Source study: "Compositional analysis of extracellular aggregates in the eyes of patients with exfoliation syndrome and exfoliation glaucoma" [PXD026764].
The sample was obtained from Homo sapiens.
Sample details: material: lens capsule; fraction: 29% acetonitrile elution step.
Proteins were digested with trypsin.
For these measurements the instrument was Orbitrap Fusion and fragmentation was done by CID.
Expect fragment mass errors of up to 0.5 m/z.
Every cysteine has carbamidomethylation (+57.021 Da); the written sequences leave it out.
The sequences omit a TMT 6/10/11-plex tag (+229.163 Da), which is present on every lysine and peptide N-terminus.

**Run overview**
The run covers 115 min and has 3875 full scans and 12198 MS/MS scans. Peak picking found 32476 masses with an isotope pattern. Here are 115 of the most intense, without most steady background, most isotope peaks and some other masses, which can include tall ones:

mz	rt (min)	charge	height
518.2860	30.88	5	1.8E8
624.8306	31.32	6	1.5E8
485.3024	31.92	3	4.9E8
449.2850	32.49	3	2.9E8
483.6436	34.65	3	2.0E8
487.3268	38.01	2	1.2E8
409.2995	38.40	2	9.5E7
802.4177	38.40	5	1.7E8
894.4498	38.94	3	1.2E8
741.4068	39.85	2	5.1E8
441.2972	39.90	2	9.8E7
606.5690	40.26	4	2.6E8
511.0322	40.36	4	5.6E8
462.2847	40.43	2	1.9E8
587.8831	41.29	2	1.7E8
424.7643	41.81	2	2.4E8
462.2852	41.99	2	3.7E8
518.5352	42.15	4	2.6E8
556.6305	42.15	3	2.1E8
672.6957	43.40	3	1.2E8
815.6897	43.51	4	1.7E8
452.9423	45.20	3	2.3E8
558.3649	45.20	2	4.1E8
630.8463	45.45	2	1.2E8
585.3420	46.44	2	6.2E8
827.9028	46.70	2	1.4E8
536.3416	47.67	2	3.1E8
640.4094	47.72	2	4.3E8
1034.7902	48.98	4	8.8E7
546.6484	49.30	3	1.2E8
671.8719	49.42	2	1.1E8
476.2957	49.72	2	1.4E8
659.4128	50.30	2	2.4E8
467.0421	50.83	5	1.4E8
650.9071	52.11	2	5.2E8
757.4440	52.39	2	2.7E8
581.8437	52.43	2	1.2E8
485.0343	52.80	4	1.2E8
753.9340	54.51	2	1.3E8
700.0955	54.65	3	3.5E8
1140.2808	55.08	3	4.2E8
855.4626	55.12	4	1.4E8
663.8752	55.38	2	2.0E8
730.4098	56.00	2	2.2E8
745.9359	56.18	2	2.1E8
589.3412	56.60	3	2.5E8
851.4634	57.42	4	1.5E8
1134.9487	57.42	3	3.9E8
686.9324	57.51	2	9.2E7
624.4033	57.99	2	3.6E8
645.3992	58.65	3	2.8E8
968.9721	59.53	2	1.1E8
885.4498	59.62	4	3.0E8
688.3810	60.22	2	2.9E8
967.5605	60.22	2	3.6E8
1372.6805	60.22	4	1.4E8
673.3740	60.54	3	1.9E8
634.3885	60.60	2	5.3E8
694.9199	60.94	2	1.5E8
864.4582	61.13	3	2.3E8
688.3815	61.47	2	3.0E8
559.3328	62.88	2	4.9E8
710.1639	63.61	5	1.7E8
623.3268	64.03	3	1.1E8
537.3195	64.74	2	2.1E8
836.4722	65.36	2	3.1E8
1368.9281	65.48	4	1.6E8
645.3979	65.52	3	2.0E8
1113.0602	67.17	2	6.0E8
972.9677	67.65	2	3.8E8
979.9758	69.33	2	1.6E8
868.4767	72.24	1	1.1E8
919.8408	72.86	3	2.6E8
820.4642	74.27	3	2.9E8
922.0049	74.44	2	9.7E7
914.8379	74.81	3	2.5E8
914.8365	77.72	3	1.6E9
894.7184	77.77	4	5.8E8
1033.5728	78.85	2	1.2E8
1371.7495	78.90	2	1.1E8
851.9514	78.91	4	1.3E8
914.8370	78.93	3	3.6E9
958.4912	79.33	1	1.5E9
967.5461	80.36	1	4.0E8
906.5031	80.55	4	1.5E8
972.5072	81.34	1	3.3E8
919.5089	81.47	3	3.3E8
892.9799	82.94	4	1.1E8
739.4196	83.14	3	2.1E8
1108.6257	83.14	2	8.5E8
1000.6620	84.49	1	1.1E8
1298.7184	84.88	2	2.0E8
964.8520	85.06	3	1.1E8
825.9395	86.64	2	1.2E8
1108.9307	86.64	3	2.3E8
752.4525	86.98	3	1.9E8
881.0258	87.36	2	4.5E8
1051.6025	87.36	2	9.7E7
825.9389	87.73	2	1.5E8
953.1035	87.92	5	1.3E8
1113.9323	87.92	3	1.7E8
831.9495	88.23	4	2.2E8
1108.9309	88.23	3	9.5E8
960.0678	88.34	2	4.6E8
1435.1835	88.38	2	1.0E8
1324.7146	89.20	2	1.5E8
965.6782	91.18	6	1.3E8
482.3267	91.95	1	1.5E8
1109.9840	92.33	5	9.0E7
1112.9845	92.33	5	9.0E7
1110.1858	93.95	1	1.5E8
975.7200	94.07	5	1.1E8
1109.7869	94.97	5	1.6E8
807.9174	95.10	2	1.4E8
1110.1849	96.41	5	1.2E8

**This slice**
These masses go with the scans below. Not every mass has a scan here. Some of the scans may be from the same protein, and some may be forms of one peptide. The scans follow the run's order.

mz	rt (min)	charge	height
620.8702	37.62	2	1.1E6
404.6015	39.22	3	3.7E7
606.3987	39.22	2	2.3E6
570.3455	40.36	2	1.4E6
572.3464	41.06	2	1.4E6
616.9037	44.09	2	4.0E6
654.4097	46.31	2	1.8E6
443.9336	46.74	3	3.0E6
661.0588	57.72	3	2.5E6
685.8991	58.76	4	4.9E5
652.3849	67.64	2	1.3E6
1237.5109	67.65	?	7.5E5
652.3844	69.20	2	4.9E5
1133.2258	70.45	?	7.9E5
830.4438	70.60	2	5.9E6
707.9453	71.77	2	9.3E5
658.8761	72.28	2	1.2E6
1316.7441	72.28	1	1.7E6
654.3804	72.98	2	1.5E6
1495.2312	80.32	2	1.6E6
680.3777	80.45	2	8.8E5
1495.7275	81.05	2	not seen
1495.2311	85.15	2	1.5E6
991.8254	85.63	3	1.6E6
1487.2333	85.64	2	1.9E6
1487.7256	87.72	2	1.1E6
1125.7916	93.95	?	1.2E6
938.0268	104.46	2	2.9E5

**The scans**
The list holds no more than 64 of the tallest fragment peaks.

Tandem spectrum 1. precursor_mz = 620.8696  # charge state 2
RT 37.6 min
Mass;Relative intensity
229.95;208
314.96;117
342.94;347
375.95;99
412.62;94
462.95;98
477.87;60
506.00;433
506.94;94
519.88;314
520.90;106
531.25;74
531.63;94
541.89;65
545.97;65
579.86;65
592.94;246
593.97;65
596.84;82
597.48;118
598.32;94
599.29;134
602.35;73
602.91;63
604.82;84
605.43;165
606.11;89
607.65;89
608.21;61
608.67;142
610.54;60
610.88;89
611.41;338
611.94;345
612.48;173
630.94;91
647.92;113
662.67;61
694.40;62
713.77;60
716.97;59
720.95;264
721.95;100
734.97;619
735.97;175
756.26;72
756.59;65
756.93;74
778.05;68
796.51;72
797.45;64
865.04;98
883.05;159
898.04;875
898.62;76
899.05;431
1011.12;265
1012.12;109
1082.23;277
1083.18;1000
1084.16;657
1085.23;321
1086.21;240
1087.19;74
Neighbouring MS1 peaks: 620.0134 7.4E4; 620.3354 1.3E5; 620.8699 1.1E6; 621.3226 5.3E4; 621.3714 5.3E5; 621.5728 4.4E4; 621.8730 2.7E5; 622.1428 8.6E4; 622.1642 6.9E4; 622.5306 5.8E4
Peak identities:
| m/z | ion |
|---|---|
| 375.95 | y1 |
| 462.95 | y2 |
| 519.88 | y3 |
| 647.92 | y4 |
| 734.97 | y5 |
| 898.04 | y6 |
| 342.94 | b1 |
| 506.00 | b2 |
| 592.94 | b3 |
| 720.95 | b4 |
| 778.05 | b5 |
| 865.04 | b6 |
| 630.94 | y4-NH3 |
| 716.97 | y5-H2O |
| 314.96 | a1 |
| 477.87 | a2 |
| 611.94 | prec-H2O^2 |
| 506.94 | b2+i |
| 520.90 | y3+i |
| 593.97 | b3+i |
| 721.95 | b4+i |
| 735.97 | y5+i |
Leading candidate: LYSQGSK 95%
Source protein: Prostaglandin-H2 D-isomerase (PTGDS, P41222)

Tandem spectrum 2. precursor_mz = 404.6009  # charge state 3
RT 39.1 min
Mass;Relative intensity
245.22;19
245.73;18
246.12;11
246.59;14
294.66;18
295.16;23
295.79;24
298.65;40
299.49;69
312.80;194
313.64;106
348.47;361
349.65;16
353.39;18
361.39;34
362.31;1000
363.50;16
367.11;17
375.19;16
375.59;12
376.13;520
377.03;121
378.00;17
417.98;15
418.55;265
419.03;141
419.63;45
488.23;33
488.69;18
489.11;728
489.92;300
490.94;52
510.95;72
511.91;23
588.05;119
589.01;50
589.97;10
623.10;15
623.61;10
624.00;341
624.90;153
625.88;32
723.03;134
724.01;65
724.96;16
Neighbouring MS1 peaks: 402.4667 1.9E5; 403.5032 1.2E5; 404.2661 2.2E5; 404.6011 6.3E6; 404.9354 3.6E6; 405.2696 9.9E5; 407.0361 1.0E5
Peak identities:
| m/z | ion |
|---|---|
| 376.13 | y1 |
| 489.11 | y2 |
| 588.05 | y3 |
| 510.95 | b3 |
| 624.00 | b4 |
| 312.80 | b4^2 |
| 723.03 | b5 |
| 362.31 | b5^2 |
| 418.55 | b6^2 |
| 377.03 | y1+i |
| 489.92 | y2+i |
| 511.91 | b3+i |
| 589.01 | y3+i |
| 624.90 | b4+i |
| 724.01 | b5+i |
Leading candidate: HSGLVLK 90%
Source protein: Hepatic triacylglycerol lipase (LIPC, P11150)

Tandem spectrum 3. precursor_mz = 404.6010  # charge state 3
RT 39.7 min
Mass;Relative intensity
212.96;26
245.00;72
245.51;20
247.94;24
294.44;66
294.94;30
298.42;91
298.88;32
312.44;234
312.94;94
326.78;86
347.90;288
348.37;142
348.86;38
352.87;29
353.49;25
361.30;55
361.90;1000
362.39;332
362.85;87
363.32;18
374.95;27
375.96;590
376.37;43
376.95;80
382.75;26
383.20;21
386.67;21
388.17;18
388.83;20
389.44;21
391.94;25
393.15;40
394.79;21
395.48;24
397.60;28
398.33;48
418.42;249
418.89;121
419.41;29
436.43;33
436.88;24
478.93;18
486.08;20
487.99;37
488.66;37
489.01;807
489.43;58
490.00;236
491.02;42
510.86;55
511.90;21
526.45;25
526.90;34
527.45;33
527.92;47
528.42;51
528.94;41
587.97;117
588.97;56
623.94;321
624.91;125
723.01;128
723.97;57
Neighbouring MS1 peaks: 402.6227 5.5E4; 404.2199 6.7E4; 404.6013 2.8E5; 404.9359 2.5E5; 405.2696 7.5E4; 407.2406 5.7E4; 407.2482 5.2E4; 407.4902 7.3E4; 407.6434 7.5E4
Same precursor as scan 2. Recurring here: scan 2's b4, b4^2, b5, b5^2, b6^2, y1, y2 and y3.
Peak identities:
| m/z | ion |
|---|---|
| 375.96 | y1 |
| 489.01 | y2 |
| 587.97 | y3 |
| 510.86 | b3 |
| 623.94 | b4 |
| 312.44 | b4^2 |
| 723.01 | b5 |
| 361.90 | b5^2 |
| 418.42 | b6^2 |
| 511.90 | b3+i |
| 588.97 | y3+i |
| 624.91 | b4+i |
| 723.97 | b5+i |
Leading candidate: HSGLVLK 75%; alternatively another sequence or form 25%
Source protein: Hepatic triacylglycerol lipase (LIPC, P11150), if the peptide is right

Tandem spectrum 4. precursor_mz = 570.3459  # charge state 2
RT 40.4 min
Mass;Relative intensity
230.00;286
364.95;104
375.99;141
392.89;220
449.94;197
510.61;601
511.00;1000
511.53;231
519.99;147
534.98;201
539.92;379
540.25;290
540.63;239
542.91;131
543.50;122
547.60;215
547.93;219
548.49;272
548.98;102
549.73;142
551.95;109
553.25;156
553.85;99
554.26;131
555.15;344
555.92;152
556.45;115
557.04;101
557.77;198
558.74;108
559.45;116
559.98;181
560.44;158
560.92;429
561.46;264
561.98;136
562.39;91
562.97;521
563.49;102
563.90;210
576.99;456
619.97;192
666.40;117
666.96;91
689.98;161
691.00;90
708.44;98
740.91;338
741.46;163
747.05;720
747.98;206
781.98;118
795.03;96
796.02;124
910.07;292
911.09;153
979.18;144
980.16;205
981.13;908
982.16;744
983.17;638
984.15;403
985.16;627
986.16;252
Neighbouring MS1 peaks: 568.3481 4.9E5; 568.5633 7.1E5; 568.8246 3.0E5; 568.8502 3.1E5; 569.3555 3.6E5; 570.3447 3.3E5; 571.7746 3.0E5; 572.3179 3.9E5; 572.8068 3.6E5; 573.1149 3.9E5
Peak identities:
| m/z | ion |
|---|---|
| 375.99 | y1 |
| 519.99 | y3 |
| 576.99 | y4 |
| 689.98 | y5 |
| 747.05 | y6 |
| 392.89 | b1 |
| 449.94 | b2 |
| 562.97 | b3 |
| 619.97 | b4 |
| 364.95 | a1 |
| 534.98 | a3 |
| 560.92 | prec-H2O^2 |
| 691.00 | y5+i |
| 747.98 | y6+i |
Leading candidate: YGLGGSK 95%
Source protein: Keratin, type II cytoskeletal 6A (KRT6A, P02538) (or a close relative), a common contaminant

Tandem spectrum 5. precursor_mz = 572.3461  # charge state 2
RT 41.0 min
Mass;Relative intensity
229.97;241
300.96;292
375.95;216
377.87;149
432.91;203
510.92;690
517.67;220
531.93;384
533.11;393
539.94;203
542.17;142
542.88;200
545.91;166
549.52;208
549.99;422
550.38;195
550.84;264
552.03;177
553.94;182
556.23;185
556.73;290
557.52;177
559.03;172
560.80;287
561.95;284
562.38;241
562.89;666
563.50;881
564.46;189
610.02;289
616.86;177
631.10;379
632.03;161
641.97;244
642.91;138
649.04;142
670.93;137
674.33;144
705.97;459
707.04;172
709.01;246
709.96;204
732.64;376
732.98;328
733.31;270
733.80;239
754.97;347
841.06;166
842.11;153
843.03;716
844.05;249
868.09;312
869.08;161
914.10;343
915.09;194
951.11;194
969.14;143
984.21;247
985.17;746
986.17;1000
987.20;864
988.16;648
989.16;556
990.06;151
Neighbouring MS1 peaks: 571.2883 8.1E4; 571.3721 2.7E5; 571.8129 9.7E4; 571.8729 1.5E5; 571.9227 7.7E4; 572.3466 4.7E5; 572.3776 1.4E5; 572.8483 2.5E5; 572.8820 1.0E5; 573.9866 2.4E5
Peak identities:
| m/z | ion |
|---|---|
| 649.04 | y5 |
| 705.97 | y6 |
| 843.03 | y7 |
| 300.96 | b1 |
| 641.97 | b4 |
| 754.97 | b5 |
| 868.09 | b6 |
| 969.14 | b7 |
| 951.11 | b7-H2O |
| 562.89 | prec-H2O^2 |
| 707.04 | y6+i |
| 844.05 | y7+i |
| 869.08 | b6+i |
Leading candidate: AHGFLITR 98%
Source protein: Collagen alpha-5(IV) chain (COL4A5, P29400)

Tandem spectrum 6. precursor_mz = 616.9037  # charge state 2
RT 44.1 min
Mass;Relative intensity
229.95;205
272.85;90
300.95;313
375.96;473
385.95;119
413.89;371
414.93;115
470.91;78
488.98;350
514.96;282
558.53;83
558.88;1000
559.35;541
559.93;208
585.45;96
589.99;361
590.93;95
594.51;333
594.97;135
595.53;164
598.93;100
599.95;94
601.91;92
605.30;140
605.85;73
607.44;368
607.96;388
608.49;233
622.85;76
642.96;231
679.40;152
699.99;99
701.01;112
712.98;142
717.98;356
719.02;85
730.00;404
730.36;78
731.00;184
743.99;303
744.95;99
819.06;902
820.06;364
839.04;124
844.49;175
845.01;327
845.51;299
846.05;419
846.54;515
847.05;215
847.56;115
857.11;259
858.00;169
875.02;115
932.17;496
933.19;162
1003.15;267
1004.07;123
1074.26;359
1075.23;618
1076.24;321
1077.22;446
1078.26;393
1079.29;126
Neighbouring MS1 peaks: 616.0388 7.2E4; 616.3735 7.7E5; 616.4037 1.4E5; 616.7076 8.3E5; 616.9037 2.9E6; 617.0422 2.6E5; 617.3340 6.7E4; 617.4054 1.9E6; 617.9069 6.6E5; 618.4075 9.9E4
Peak identities:
| m/z | ion |
|---|---|
| 375.96 | y1 |
| 488.98 | y2 |
| 589.99 | y3 |
| 717.98 | y4 |
| 819.06 | y5 |
| 932.17 | y6 |
| 300.95 | b1 |
| 413.89 | b2 |
| 514.96 | b3 |
| 642.96 | b4 |
| 743.99 | b5 |
| 857.11 | b6 |
| 470.91 | y2-H2O |
| 699.99 | y4-H2O |
| 701.01 | y4-NH3 |
| 839.04 | b6-H2O |
| 272.85 | a1 |
| 385.95 | a2 |
| 607.96 | prec-H2O^2 |
| 414.93 | b2+i |
| 590.93 | y3+i |
| 719.02 | y4+i |
| 744.95 | b5+i |
| 820.06 | y5+i |
| 858.00 | b6+i |
| 933.19 | y6+i |
Leading candidate: AITQTIK 95%
Source protein: Hepatic triacylglycerol lipase (LIPC, P11150)

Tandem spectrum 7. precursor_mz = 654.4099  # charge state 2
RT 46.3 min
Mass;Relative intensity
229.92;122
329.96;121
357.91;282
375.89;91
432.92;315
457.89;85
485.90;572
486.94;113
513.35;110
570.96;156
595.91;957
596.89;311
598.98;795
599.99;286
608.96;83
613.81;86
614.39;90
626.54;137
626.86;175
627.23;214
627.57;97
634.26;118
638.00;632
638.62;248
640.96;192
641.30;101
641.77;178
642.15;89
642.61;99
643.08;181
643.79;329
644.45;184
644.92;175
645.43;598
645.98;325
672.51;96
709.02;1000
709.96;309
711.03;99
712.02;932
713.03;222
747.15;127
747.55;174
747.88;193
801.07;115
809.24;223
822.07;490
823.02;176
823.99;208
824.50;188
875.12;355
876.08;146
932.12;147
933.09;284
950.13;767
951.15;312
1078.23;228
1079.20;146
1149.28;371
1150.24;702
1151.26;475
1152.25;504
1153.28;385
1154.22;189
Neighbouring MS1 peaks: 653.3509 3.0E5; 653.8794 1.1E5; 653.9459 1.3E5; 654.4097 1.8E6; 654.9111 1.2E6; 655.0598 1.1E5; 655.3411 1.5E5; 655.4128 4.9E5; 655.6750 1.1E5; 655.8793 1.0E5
Peak identities:
| m/z | ion |
|---|---|
| 375.89 | y1 |
| 432.92 | y2 |
| 595.91 | y3 |
| 709.02 | y4 |
| 822.07 | y5 |
| 950.13 | y6 |
| 485.90 | b2 |
| 598.98 | b3 |
| 712.02 | b4 |
| 875.12 | b5 |
| 932.12 | b6 |
| 933.09 | y6-NH3 |
| 329.96 | a1 |
| 457.89 | a2 |
| 570.96 | a3 |
| 357.91 | b1 or y1-H2O |
| 645.43 | prec-H2O^2 |
| 486.94 | b2+i |
| 596.89 | y3+i |
| 599.99 | b3+i |
| 709.96 | y4+i |
| 713.03 | b4+i |
| 823.02 | y5+i |
| 876.08 | b5+i |
| 951.15 | y6+i |
Leading candidate: QQIIYGK 95%
Source protein: Growth/differentiation factor 11 (GDF11, O95390)

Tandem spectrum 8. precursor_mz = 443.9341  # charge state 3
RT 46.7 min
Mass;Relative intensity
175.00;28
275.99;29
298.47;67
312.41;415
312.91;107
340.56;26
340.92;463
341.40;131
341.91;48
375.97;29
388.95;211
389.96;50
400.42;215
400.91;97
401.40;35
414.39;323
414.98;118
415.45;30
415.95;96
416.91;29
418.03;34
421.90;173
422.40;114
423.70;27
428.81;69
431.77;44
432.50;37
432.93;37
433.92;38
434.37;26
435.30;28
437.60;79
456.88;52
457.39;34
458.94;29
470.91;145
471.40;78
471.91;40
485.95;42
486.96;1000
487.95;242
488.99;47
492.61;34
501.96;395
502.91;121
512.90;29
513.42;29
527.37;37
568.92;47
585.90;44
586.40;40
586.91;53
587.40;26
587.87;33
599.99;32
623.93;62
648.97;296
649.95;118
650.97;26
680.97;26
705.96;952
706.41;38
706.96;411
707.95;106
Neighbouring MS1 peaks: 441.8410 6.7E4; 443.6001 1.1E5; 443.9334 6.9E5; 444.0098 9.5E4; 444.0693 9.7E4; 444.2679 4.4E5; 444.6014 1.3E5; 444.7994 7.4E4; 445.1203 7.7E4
Relative to scan 5, this peptide measures about 186.10 Da heavier. Shared peaks include that scan's y5 and y6. Shifted by that mass: that scan's b1 to 486.96 (b3 here).
Peak identities:
| m/z | ion |
|---|---|
| 388.95 | y3 |
| 501.96 | y4 |
| 648.97 | y5 |
| 705.96 | y6 |
| 421.90 | y7^2 |
| 486.96 | b3 |
| 623.93 | b4 |
| 312.41 | b4^2 |
| 680.97 | b5 |
| 340.92 | b5^2 |
| 414.39 | b6^2 |
| 470.91 | b7^2 |
| 389.96 | y3+i |
| 487.95 | b3+i |
| 502.91 | y4+i |
| 649.95 | y5+i |
Leading candidate: SVAHGFLITR 98%
Source protein: Collagen alpha-5(IV) chain (COL4A5, P29400)

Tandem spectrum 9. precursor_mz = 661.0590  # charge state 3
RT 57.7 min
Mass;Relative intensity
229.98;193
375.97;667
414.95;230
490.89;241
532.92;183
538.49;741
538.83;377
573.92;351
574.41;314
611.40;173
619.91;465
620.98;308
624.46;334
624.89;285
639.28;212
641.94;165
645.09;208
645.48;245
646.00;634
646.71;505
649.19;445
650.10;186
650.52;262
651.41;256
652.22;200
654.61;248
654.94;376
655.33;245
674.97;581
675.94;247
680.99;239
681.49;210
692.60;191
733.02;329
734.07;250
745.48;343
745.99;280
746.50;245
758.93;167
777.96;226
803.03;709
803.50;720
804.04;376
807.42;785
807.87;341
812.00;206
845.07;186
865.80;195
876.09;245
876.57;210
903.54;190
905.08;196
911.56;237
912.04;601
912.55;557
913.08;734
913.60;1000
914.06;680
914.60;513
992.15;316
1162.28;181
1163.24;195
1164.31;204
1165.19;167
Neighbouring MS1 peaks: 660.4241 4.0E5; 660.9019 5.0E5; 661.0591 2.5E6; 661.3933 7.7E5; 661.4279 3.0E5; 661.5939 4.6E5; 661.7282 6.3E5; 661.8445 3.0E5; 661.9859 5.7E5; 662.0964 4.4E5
Peak identities:
| m/z | ion |
|---|---|
| 375.97 | y1 |
| 490.89 | y2 |
| 619.91 | y3 |
| 733.02 | y4 |
| 414.95 | b3^2 |
| 573.92 | b6^2 |
| 624.46 | b7^2 |
| 680.99 | b8^2 |
| 745.48 | b9^2 |
| 803.50 | b10^2 |
| 654.94 | prec-H2O^3 |
Leading candidate: LKEFGNTLEDK 50%; alternatively another sequence or form 50%
Source protein: Apolipoprotein C-I (APOC1, P02654), if the peptide is right

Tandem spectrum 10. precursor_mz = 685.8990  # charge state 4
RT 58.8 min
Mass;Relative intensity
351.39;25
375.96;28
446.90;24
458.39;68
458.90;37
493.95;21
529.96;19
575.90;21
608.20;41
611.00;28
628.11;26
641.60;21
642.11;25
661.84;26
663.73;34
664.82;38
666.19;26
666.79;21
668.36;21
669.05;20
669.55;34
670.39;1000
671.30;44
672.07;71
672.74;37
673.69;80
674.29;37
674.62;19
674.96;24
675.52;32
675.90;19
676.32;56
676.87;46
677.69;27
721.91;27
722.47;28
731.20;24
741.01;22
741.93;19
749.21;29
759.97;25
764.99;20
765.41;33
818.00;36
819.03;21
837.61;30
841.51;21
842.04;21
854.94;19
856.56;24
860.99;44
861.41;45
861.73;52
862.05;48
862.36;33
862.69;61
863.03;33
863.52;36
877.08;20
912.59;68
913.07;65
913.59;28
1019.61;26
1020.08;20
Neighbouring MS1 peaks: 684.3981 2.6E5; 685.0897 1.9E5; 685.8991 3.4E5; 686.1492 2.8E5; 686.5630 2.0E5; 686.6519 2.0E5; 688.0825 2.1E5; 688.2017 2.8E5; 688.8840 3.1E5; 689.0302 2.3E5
Peak identities: none made
Leading candidate: KDVDAAYMNKVELQ[Deamidated]AK 90%; alternatively KDVDAAYMN[Deamidated]KVELQAK 5%
Source protein: Keratin, type II cytoskeletal 6A (KRT6A, P02538) (or a close relative), a common contaminant

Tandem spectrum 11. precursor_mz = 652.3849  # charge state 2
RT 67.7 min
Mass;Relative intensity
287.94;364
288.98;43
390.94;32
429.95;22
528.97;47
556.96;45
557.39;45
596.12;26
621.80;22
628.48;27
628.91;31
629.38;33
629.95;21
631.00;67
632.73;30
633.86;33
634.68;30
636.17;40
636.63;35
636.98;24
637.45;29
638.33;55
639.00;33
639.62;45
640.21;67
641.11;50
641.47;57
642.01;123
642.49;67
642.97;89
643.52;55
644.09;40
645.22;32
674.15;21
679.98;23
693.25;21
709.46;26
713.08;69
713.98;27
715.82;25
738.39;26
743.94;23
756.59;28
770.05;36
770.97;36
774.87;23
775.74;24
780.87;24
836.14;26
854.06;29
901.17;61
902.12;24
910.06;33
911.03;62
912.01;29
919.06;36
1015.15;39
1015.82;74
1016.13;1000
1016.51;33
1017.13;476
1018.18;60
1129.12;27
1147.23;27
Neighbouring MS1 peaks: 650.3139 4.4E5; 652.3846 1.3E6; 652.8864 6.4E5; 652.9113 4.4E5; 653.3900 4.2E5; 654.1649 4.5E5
Peak identities:
| m/z | ion |
|---|---|
| 287.94 | y2 |
| 429.95 | b2 |
| 528.97 | b3 |
| 642.01 | b4 |
| 713.08 | b5 |
| 770.05 | b6 |
| 901.17 | b7 |
| 1016.13 | b8 |
| 713.98 | b5+i |
| 902.12 | b7+i |
Leading candidate: SLVLAGMN[Deamidated]LR 90%
Source protein: Leucine-rich repeat neuronal protein 2 (LRRN2, O75325)

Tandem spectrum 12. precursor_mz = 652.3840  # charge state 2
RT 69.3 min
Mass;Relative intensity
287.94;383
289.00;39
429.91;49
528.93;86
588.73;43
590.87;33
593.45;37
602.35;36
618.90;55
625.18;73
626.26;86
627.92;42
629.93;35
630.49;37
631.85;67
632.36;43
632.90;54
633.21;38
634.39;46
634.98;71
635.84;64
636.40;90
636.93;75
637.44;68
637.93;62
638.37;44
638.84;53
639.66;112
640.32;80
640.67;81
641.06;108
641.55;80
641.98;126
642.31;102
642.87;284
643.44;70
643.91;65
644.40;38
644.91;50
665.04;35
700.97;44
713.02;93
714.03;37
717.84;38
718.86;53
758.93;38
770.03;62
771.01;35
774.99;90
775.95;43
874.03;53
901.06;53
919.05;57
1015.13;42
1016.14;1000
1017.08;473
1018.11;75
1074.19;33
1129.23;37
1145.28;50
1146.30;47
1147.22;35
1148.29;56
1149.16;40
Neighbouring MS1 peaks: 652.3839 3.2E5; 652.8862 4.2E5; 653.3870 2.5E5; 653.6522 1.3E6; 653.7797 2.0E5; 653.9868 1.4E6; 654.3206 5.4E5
The same precursor as scan 11, but 2 min later. The peaks in common include scan 11's b2, b3, b4, b5, b6, b7, b8 and y2.
Peak identities:
| m/z | ion |
|---|---|
| 287.94 | y2 |
| 590.87 | y5 |
| 774.99 | y7 |
| 874.03 | y8 |
| 429.91 | b2 |
| 528.93 | b3 |
| 641.98 | b4 |
| 713.02 | b5 |
| 770.03 | b6 |
| 901.06 | b7 |
| 1016.14 | b8 |
| 1129.23 | b9 |
| 714.03 | b5+i |
| 771.01 | b6+i |
| 775.95 | y7+i |
| 1017.08 | b8+i |
Leading candidate: SLVLAGMN[Deamidated]LR 95%
Source protein: Leucine-rich repeat neuronal protein 2 (LRRN2, O75325)

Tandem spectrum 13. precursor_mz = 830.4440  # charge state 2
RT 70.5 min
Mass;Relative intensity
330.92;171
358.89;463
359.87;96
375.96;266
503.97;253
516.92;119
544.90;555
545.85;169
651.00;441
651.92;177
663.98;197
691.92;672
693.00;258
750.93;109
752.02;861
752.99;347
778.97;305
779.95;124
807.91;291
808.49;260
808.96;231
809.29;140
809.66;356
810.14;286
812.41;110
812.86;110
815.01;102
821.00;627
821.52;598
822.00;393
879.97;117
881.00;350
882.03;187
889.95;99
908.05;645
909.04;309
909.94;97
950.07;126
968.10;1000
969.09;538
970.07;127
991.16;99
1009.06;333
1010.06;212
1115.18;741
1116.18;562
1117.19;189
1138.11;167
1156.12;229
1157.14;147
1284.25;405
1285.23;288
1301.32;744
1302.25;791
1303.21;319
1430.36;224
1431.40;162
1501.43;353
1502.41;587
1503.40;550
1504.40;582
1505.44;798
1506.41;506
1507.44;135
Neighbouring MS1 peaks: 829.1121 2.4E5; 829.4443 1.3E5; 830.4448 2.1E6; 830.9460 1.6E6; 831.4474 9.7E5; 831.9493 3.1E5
Peak identities:
| m/z | ion |
|---|---|
| 375.96 | y1 |
| 503.97 | y2 |
| 651.00 | y3 |
| 752.02 | y4 |
| 881.00 | y5 |
| 968.10 | y6 |
| 1115.18 | y7 |
| 1301.32 | y8 |
| 358.89 | b1 |
| 544.90 | b2 |
| 691.92 | b3 |
| 778.97 | b4 |
| 908.05 | b5 |
| 1009.06 | b6 |
| 1156.12 | b7 |
| 1284.25 | b8 |
| 950.07 | y6-H2O |
| 991.16 | b6-H2O |
| 1138.11 | b7-H2O |
| 330.92 | a1 |
| 516.92 | a2 |
| 663.98 | a3 |
| 821.00 | prec-H2O^2 |
| 359.87 | b1+i |
| 545.85 | b2+i |
| 651.92 | y3+i |
| 693.00 | b3+i |
| 752.99 | y4+i |
| 779.95 | b4+i |
| 882.03 | y5+i |
| 909.04 | b5+i |
| 969.09 | y6+i |
| 1010.06 | b6+i |
| 1116.18 | y7+i |
| 1157.14 | b7+i |
| 1285.23 | b8+i |
Leading candidate: EWFSETFQK 99%
Source protein: Apolipoprotein C-I (APOC1, P02654)

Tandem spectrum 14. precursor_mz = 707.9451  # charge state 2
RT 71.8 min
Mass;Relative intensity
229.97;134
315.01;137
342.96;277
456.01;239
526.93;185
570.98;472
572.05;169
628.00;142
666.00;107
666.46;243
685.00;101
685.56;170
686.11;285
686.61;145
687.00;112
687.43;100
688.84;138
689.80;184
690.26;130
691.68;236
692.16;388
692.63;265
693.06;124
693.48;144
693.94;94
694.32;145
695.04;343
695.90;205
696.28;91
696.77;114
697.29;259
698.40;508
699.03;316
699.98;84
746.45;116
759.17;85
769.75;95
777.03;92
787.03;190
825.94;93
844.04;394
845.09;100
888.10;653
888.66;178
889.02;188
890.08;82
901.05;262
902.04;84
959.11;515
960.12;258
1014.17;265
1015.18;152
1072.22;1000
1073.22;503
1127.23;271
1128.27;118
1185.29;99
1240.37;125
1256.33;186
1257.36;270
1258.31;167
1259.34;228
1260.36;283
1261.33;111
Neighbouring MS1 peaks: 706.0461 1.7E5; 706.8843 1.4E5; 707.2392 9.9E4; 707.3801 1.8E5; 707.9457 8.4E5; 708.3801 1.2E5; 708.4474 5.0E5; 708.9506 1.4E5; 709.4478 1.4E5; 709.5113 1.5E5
Peak identities:
| m/z | ion |
|---|---|
| 570.98 | y5 |
| 787.03 | y7 |
| 888.10 | y8 |
| 959.11 | y9 |
| 1072.22 | y10 |
| 342.96 | b1 |
| 456.01 | b2 |
| 526.93 | b3 |
| 628.00 | b4 |
| 844.04 | b6 |
| 901.05 | b7 |
| 1014.17 | b8 |
| 1127.23 | b9 |
| 1240.37 | b10 |
| 315.01 | a1 |
| 699.03 | prec-H2O^2 |
| 572.05 | y5+i |
| 845.09 | b6+i |
| 902.04 | b7+i |
| 960.12 | y9+i |
| 1015.18 | b8+i |
| 1073.22 | y10+i |
| 1128.27 | b9+i |
Leading candidate: IIATSQ[Deamidated]GLLIR 98%
Source protein: Semaphorin-3C (SEMA3C, Q99985)

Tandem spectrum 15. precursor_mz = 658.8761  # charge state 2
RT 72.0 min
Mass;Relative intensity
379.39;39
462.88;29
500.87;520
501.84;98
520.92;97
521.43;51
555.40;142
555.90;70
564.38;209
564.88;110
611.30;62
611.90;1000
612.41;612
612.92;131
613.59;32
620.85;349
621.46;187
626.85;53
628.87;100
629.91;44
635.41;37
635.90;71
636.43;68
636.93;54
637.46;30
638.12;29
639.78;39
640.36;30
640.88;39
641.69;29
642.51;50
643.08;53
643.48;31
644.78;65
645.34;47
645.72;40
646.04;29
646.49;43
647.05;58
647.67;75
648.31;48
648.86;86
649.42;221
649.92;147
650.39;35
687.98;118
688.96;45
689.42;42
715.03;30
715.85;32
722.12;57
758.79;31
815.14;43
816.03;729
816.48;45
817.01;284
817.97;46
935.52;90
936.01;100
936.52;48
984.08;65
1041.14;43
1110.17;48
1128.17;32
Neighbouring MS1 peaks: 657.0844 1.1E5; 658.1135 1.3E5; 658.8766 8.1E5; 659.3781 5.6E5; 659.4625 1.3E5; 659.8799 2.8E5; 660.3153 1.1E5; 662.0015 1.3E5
Peak identities:
| m/z | ion |
|---|---|
| 500.87 | y6 |
| 628.87 | y7 |
| 687.98 | b4 |
| 816.03 | b5 |
| 984.08 | b7 |
| 1041.14 | b8 |
| 1128.17 | b9 |
| 611.90 | y7-NH3 |
| 1110.17 | b9-H2O |
| 649.42 | prec-H2O^2 |
| 501.84 | y6+i |
| 629.91 | y7+i |
| 688.96 | b4+i |
Leading candidate: TMLLQPAGSLG 95%
Source protein: Prostaglandin-H2 D-isomerase (PTGDS, P41222)

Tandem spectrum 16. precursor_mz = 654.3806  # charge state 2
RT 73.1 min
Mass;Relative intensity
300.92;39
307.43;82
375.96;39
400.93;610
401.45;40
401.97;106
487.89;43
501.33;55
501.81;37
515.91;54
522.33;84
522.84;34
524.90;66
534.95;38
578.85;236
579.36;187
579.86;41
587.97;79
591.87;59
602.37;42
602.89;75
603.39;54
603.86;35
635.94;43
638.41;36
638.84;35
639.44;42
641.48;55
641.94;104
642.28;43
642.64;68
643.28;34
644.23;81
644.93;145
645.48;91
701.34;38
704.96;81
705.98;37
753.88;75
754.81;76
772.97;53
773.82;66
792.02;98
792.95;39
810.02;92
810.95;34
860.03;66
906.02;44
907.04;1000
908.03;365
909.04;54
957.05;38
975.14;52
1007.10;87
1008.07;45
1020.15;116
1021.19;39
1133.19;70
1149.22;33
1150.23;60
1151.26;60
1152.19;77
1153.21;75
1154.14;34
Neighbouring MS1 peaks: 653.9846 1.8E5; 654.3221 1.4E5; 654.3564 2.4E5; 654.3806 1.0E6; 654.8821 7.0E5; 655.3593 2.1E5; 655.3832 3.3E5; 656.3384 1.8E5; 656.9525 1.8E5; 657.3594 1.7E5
Peak identities:
| m/z | ion |
|---|---|
| 400.93 | y3 |
| 515.91 | y4 |
| 602.89 | y5 |
| 772.97 | y7 |
| 860.03 | y8 |
| 1007.10 | y9 |
| 300.92 | b1 |
| 534.95 | b3 |
| 591.87 | b4 |
| 704.96 | b5 |
| 792.02 | b6 |
| 907.04 | b7 |
| 1020.15 | b8 |
| 1133.19 | b9 |
| 644.93 | prec-H2O^2 |
| 705.98 | b5+i |
| 792.95 | b6+i |
| 908.03 | b7+i |
| 1008.07 | y9+i |
| 1021.19 | b8+i |
Leading candidate: AFSGLSN[Deamidated]LLR 95%
Source protein: Leucine-rich repeat neuronal protein 2 (LRRN2, O75325)

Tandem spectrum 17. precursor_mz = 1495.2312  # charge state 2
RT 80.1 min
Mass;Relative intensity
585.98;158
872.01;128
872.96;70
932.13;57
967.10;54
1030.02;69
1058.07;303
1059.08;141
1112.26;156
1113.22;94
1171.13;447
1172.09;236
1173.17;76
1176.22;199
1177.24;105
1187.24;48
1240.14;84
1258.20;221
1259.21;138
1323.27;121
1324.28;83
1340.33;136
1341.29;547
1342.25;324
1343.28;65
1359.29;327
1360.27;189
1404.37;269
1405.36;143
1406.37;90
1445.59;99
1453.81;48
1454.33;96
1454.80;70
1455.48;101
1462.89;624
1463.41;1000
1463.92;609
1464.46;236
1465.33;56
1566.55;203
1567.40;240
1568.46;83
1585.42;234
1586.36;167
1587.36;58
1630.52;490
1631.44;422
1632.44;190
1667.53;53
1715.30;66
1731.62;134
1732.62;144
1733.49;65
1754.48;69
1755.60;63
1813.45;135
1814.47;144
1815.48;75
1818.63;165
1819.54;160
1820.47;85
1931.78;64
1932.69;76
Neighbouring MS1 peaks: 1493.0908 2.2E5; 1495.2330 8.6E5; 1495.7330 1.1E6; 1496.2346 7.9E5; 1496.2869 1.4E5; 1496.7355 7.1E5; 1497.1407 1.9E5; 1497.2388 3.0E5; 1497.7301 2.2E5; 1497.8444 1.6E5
Peak identities:
| m/z | ion |
|---|---|
| 585.98 | y3 |
| 932.13 | y6 |
| 1176.22 | y8 |
| 1404.37 | y10 |
| 1630.52 | y12 |
| 1731.62 | y13 |
| 1818.63 | y14 |
| 1931.78 | y15 |
| 1323.27 | y20^2 |
| 872.01 | b5 |
| 1058.07 | b6 |
| 1171.13 | b7 |
| 1258.20 | b8 |
| 1359.29 | b9 |
| 1585.42 | b11 |
| 1813.45 | b13 |
| 1240.14 | b8-H2O |
| 1341.29 | b9-H2O |
| 1567.40 | b11-H2O |
| 1030.02 | a6 |
| 872.96 | b5+i |
| 1059.08 | b6+i |
| 1172.09 | b7+i |
| 1177.24 | y8+i |
| 1259.21 | b8+i |
| 1342.25 | b9-H2O+i |
| 1360.27 | b9+i |
| 1405.36 | y10+i |
| 1586.36 | b11+i |
| 1631.44 | y12+i |
| 1732.62 | y13+i |
| 1814.47 | b13+i |
| 1819.54 | y14+i |
| 1932.69 | y15+i |
Leading candidate: NDYSYWLSTPEPMPM[Oxidation]SMQPLK 60%; alternatively NDYSYWLSTPEPMPMSM[Oxidation]QPLK 30%; alternatively NDYSYWLSTPEPM[Oxidation]PMSMQPLK 5%
Source protein: Collagen alpha-5(IV) chain (COL4A5, P29400)

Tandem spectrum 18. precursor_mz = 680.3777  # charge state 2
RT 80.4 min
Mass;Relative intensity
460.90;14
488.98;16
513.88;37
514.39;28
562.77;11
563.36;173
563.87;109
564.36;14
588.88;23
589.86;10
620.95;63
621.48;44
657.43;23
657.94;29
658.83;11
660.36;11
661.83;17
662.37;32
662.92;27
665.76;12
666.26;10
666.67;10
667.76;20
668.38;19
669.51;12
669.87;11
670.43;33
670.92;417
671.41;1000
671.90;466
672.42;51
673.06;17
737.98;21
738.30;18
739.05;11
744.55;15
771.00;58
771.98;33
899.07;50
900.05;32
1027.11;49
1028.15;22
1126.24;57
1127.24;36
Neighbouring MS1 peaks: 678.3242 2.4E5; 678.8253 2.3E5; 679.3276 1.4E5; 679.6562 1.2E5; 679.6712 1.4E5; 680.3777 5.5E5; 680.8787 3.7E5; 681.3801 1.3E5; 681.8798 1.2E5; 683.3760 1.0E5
Peak identities:
| m/z | ion |
|---|---|
| 588.88 | y5 |
| 657.94 | b3 |
| 771.00 | b4 |
| 899.07 | b5 |
| 1027.11 | b6 |
| 1126.24 | b7 |
| 671.41 | prec-H2O^2 |
| 671.90 | prec-NH3^2 |
| 589.86 | y5+i |
| 658.83 | b3+i |
| 771.98 | b4+i |
| 900.05 | b5+i |
| 1028.15 | b6+i |
| 1127.24 | b7+i |
Leading candidate: WELLQQVNT 45%; alternatively another sequence or form 55%
Source protein: Keratin, type II cytoskeletal 1b (KRT77, Q7Z794) (or a close relative), a common contaminant, if the peptide is right

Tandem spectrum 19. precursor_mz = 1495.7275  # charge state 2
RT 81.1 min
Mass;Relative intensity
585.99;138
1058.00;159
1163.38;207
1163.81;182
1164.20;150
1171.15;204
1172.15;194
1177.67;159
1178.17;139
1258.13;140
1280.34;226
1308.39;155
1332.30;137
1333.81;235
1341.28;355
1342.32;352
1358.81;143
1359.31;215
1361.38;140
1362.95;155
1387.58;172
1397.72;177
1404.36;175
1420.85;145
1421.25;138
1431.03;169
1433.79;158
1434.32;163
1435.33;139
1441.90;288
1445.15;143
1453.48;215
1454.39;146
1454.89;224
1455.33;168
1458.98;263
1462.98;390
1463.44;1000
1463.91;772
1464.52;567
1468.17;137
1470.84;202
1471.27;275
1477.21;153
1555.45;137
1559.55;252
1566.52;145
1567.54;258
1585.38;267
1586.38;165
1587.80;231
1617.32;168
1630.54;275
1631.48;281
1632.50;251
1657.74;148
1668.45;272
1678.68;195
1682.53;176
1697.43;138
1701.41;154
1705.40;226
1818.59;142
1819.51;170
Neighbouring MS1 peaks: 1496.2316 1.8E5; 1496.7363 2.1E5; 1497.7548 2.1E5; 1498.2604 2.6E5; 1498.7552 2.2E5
Peak identities: none made
Leading candidate: not identified

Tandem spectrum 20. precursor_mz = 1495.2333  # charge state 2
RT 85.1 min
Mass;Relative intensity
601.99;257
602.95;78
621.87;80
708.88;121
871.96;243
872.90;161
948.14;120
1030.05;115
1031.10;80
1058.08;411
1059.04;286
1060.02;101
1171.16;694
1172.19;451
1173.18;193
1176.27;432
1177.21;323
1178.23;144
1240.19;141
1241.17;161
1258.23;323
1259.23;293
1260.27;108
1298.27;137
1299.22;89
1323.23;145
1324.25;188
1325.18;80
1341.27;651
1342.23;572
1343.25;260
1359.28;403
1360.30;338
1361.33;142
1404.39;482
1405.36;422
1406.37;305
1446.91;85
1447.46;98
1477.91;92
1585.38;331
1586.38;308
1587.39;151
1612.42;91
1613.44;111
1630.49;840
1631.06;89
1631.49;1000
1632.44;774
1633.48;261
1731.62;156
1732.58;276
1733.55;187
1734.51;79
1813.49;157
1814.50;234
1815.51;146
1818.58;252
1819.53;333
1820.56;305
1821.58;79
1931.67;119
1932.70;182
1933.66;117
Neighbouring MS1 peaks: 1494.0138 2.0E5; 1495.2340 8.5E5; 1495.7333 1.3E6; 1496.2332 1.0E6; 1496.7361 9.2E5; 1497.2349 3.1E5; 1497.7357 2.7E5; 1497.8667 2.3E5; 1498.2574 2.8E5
Peak identities:
| m/z | ion |
|---|---|
| 948.14 | y6 |
| 1176.27 | y8 |
| 1404.39 | y10 |
| 1630.49 | y12 |
| 1731.62 | y13 |
| 1818.58 | y14 |
| 1931.67 | y15 |
| 1323.23 | y20^2 |
| 621.87 | b3 |
| 708.88 | b4 |
| 871.96 | b5 |
| 1058.08 | b6 |
| 1171.16 | b7 |
| 1258.23 | b8 |
| 1359.28 | b9 |
| 1585.38 | b11 |
| 1813.49 | b13 |
| 1612.42 | y12-H2O |
| 1613.44 | y12-NH3 |
| 1240.19 | b8-H2O |
| 1241.17 | b8-NH3 |
| 1341.27 | b9-H2O |
| 872.90 | b5+i |
| 1059.04 | b6+i |
| 1172.19 | b7+i |
| 1177.21 | y8+i |
| 1259.23 | b8+i |
| 1342.23 | b9-H2O+i |
| 1360.30 | b9+i |
| 1405.36 | y10+i |
| 1586.38 | b11+i |
| 1819.53 | y14+i |
Leading candidate: NDYSYWLSTPEPMPMSM[Oxidation]QPLK 80%; alternatively NDYSYWLSTPEPMPM[Oxidation]SMQPLK 20%
Source protein: Collagen alpha-5(IV) chain (COL4A5, P29400)

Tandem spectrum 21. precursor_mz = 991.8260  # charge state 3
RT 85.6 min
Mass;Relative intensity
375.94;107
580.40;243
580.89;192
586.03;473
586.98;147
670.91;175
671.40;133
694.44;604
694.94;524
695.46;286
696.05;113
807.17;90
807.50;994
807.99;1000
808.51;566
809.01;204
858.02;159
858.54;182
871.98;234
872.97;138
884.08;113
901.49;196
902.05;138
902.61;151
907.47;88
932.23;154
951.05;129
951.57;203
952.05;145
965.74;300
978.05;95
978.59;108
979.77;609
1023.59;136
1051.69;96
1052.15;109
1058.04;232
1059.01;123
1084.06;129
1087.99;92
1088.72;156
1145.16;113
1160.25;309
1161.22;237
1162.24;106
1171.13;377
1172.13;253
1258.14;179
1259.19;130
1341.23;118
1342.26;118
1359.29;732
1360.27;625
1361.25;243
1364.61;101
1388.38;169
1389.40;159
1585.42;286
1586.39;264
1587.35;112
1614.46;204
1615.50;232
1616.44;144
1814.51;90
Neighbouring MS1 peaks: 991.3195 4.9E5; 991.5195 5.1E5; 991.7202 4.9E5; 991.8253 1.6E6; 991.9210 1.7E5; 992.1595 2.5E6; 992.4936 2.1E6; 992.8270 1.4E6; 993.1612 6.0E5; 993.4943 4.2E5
Peak identities:
| m/z | ion |
|---|---|
| 375.94 | y1 |
| 586.03 | y3 |
| 932.23 | y6 |
| 1160.25 | y8 |
| 580.40 | y8^2 |
| 1388.38 | y10 |
| 694.44 | y10^2 |
| 1614.46 | y12 |
| 807.99 | y12^2 |
| 858.54 | y13^2 |
| 901.49 | y14^2 |
| 1051.69 | y16^2 |
| 871.98 | b5 |
| 1058.04 | b6 |
| 1171.13 | b7 |
| 1359.29 | b9 |
| 1585.42 | b11 |
| 907.47 | b13^2 |
| 1341.23 | b9-H2O |
| 1258.14 | b8 or y19^2 |
| 586.98 | y3+i |
| 872.97 | b5+i |
| 1059.01 | b6+i |
| 1161.22 | y8+i |
| 1172.13 | b7+i |
| 1360.27 | b9+i |
| 1389.40 | y10+i |
| 1586.39 | b11+i |
| 1615.50 | y12+i |
Leading candidate: NDYSYWLSTPEPMPMSMQPLK 99%
Source protein: Collagen alpha-5(IV) chain (COL4A5, P29400)

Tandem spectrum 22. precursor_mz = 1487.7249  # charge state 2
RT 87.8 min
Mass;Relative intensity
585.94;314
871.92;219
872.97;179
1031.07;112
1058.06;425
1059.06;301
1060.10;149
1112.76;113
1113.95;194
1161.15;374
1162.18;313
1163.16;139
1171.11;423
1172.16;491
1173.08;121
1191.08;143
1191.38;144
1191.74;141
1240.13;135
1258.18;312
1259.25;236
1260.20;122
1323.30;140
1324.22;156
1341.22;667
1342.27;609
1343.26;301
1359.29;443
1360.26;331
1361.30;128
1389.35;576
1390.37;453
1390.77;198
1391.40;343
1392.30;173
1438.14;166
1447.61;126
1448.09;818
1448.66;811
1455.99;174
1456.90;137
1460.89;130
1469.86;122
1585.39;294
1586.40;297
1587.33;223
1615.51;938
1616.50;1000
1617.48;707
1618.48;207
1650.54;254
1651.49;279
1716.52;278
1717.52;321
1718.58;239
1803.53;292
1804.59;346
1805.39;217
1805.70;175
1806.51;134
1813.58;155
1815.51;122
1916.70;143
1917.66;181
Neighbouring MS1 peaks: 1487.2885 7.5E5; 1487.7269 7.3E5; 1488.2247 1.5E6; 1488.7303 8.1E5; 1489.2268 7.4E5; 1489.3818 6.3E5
Peak identities:
| m/z | ion |
|---|---|
| 585.94 | y3 |
| 1161.15 | y8 |
| 1389.35 | y10 |
| 1615.51 | y12 |
| 1716.52 | y13 |
| 1803.53 | y14 |
| 1916.70 | y15 |
| 871.92 | b5 |
| 1058.06 | b6 |
| 1171.11 | b7 |
| 1258.18 | b8 |
| 1359.29 | b9 |
| 1585.39 | b11 |
| 1813.58 | b13 |
| 1240.13 | b8-H2O |
| 1341.22 | b9-H2O |
| 1059.06 | b6+i |
| 1162.18 | y8+i |
| 1259.25 | b8+i |
| 1342.27 | b9-H2O+i |
| 1360.26 | b9+i |
| 1390.37 | y10+i |
| 1586.40 | b11+i |
| 1616.50 | y12+i |
| 1717.52 | y13+i |
| 1804.59 | y14+i |
| 1917.66 | y15+i |
Leading candidate: NDYSYWLSTPEPMPMSMQ[Deamidated]PLK 45%; alternatively another sequence or form 55%
Source protein: Collagen alpha-5(IV) chain (COL4A5, P29400), if the peptide is right

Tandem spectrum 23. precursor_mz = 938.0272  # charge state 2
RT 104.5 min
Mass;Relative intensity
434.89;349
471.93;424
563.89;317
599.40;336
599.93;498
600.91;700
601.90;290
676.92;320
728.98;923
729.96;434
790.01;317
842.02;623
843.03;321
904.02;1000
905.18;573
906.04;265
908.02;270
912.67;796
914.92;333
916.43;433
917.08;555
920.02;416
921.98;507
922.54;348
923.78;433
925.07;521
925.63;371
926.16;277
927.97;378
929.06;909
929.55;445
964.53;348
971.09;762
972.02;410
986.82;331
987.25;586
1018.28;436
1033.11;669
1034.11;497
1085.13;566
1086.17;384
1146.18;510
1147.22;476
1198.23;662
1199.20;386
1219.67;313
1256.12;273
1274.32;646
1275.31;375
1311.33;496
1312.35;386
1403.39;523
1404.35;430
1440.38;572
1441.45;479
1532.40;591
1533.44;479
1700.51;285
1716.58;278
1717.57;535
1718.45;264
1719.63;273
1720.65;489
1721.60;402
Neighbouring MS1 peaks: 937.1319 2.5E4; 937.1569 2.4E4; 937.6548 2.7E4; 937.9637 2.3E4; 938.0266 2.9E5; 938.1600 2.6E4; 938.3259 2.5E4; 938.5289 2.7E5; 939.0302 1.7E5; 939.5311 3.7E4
Peak identities:
| m/z | ion |
|---|---|
| 434.89 | y3 |
| 563.89 | y4 |
| 676.92 | y5 |
| 790.01 | y6 |
| 1033.11 | y8 |
| 1146.18 | y9 |
| 1274.32 | y10 |
| 1403.39 | y11 |
| 1532.40 | y12 |
| 471.93 | b2 |
| 600.91 | b3 |
| 728.98 | b4 |
| 842.02 | b5 |
| 971.09 | b6 |
| 1085.13 | b7 |
| 1198.23 | b8 |
| 1311.33 | b9 |
| 1440.38 | b10 |
| 1700.51 | b12 |
| 601.90 | b3+i |
| 729.96 | b4+i |
| 843.03 | b5+i |
| 972.02 | b6+i |
| 1034.11 | y8+i |
| 1086.17 | b7+i |
| 1199.20 | b8+i |
| 1275.31 | y10+i |
| 1312.35 | b9+i |
| 1404.35 | y11+i |
| 1441.45 | b10+i |
| 1533.44 | y12+i |
Leading candidate: LEEQLENLIEFIR 99%
Source protein: Phosphomevalonate kinase (PMVK, Q15126)

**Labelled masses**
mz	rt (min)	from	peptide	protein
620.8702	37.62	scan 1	LYSQGSK	PTGDS
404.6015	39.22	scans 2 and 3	HSGLVLK	LIPC
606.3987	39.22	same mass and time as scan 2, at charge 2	HSGLVLK	LIPC
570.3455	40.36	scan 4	YGLGGSK	KRT6A (or a close relative), a contaminant
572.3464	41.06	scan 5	AHGFLITR	COL4A5
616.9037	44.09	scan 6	AITQTIK	LIPC
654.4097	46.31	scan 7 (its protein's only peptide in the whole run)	QQIIYGK	GDF11 (rests on one peptide)
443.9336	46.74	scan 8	SVAHGFLITR	COL4A5
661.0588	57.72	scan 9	LKEFGNTLEDK (only a guess)	APOC1, if the peptide is right
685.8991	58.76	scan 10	KDVDAAYMNKVELQ[Deamidated]AK (site uncertain)	KRT6A (or a close relative), a contaminant
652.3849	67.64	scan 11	SLVLAGMN[Deamidated]LR	LRRN2
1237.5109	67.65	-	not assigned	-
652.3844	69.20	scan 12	SLVLAGMN[Deamidated]LR	LRRN2
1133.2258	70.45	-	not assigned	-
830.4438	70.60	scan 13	EWFSETFQK	APOC1
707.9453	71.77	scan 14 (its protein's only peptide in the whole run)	IIATSQ[Deamidated]GLLIR	SEMA3C (rests on one peptide)
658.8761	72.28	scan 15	TMLLQPAGSLG	PTGDS
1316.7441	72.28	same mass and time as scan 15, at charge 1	TMLLQPAGSLG	PTGDS
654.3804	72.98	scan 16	AFSGLSN[Deamidated]LLR	LRRN2
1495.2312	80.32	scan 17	NDYSYWLSTPEPMPM[Oxidation]SMQPLK (site uncertain)	COL4A5
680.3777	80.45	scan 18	WELLQQVNT (only a guess)	KRT77 (or a close relative), a contaminant, if the peptide is right
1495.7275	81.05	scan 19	not assigned	-
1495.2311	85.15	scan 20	NDYSYWLSTPEPMPMSM[Oxidation]QPLK (site uncertain)	COL4A5
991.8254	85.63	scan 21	NDYSYWLSTPEPMPMSMQPLK	COL4A5
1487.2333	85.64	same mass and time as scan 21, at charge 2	NDYSYWLSTPEPMPMSMQPLK	COL4A5
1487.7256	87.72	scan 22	NDYSYWLSTPEPMPMSMQ[Deamidated]PLK (only a guess)	COL4A5, if the peptide is right
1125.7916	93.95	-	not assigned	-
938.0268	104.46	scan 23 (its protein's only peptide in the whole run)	LEEQLENLIEFIR	PMVK (rests on one peptide)

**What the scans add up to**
- Scans 1 and 15: 2 peptides of Prostaglandin-H2 D-isomerase (PTGDS, P41222). These scans cover residues 93-103 and 131-137 of its 190 residues.
- Scans 2 and 6: 2 peptides of Hepatic triacylglycerol lipase (LIPC, P11150). These scans cover residues 270-276 and 445-451 of its 499 residues. Scan 3 may belong here too.
- Scans 4 and 10: 2 peptides of Keratin, type II cytoskeletal 6A (KRT6A, P02538), a common contaminant. These scans cover residues 62-68 and 272-287 of its 564 residues. Each could also come from a close relative.
- Scans 5, 8, 17, 20 and 21: 3 peptides of Collagen alpha-5(IV) chain (COL4A5, P29400). These scans cover residues 1457-1466 and 1533-1553 of its 1685 residues. Scan 22 may belong here too.
- Scans 11, 12 and 16: 2 peptides of Leucine-rich repeat neuronal protein 2 (LRRN2, O75325). These scans cover residues 160-169 and 217-226 of its 713 residues.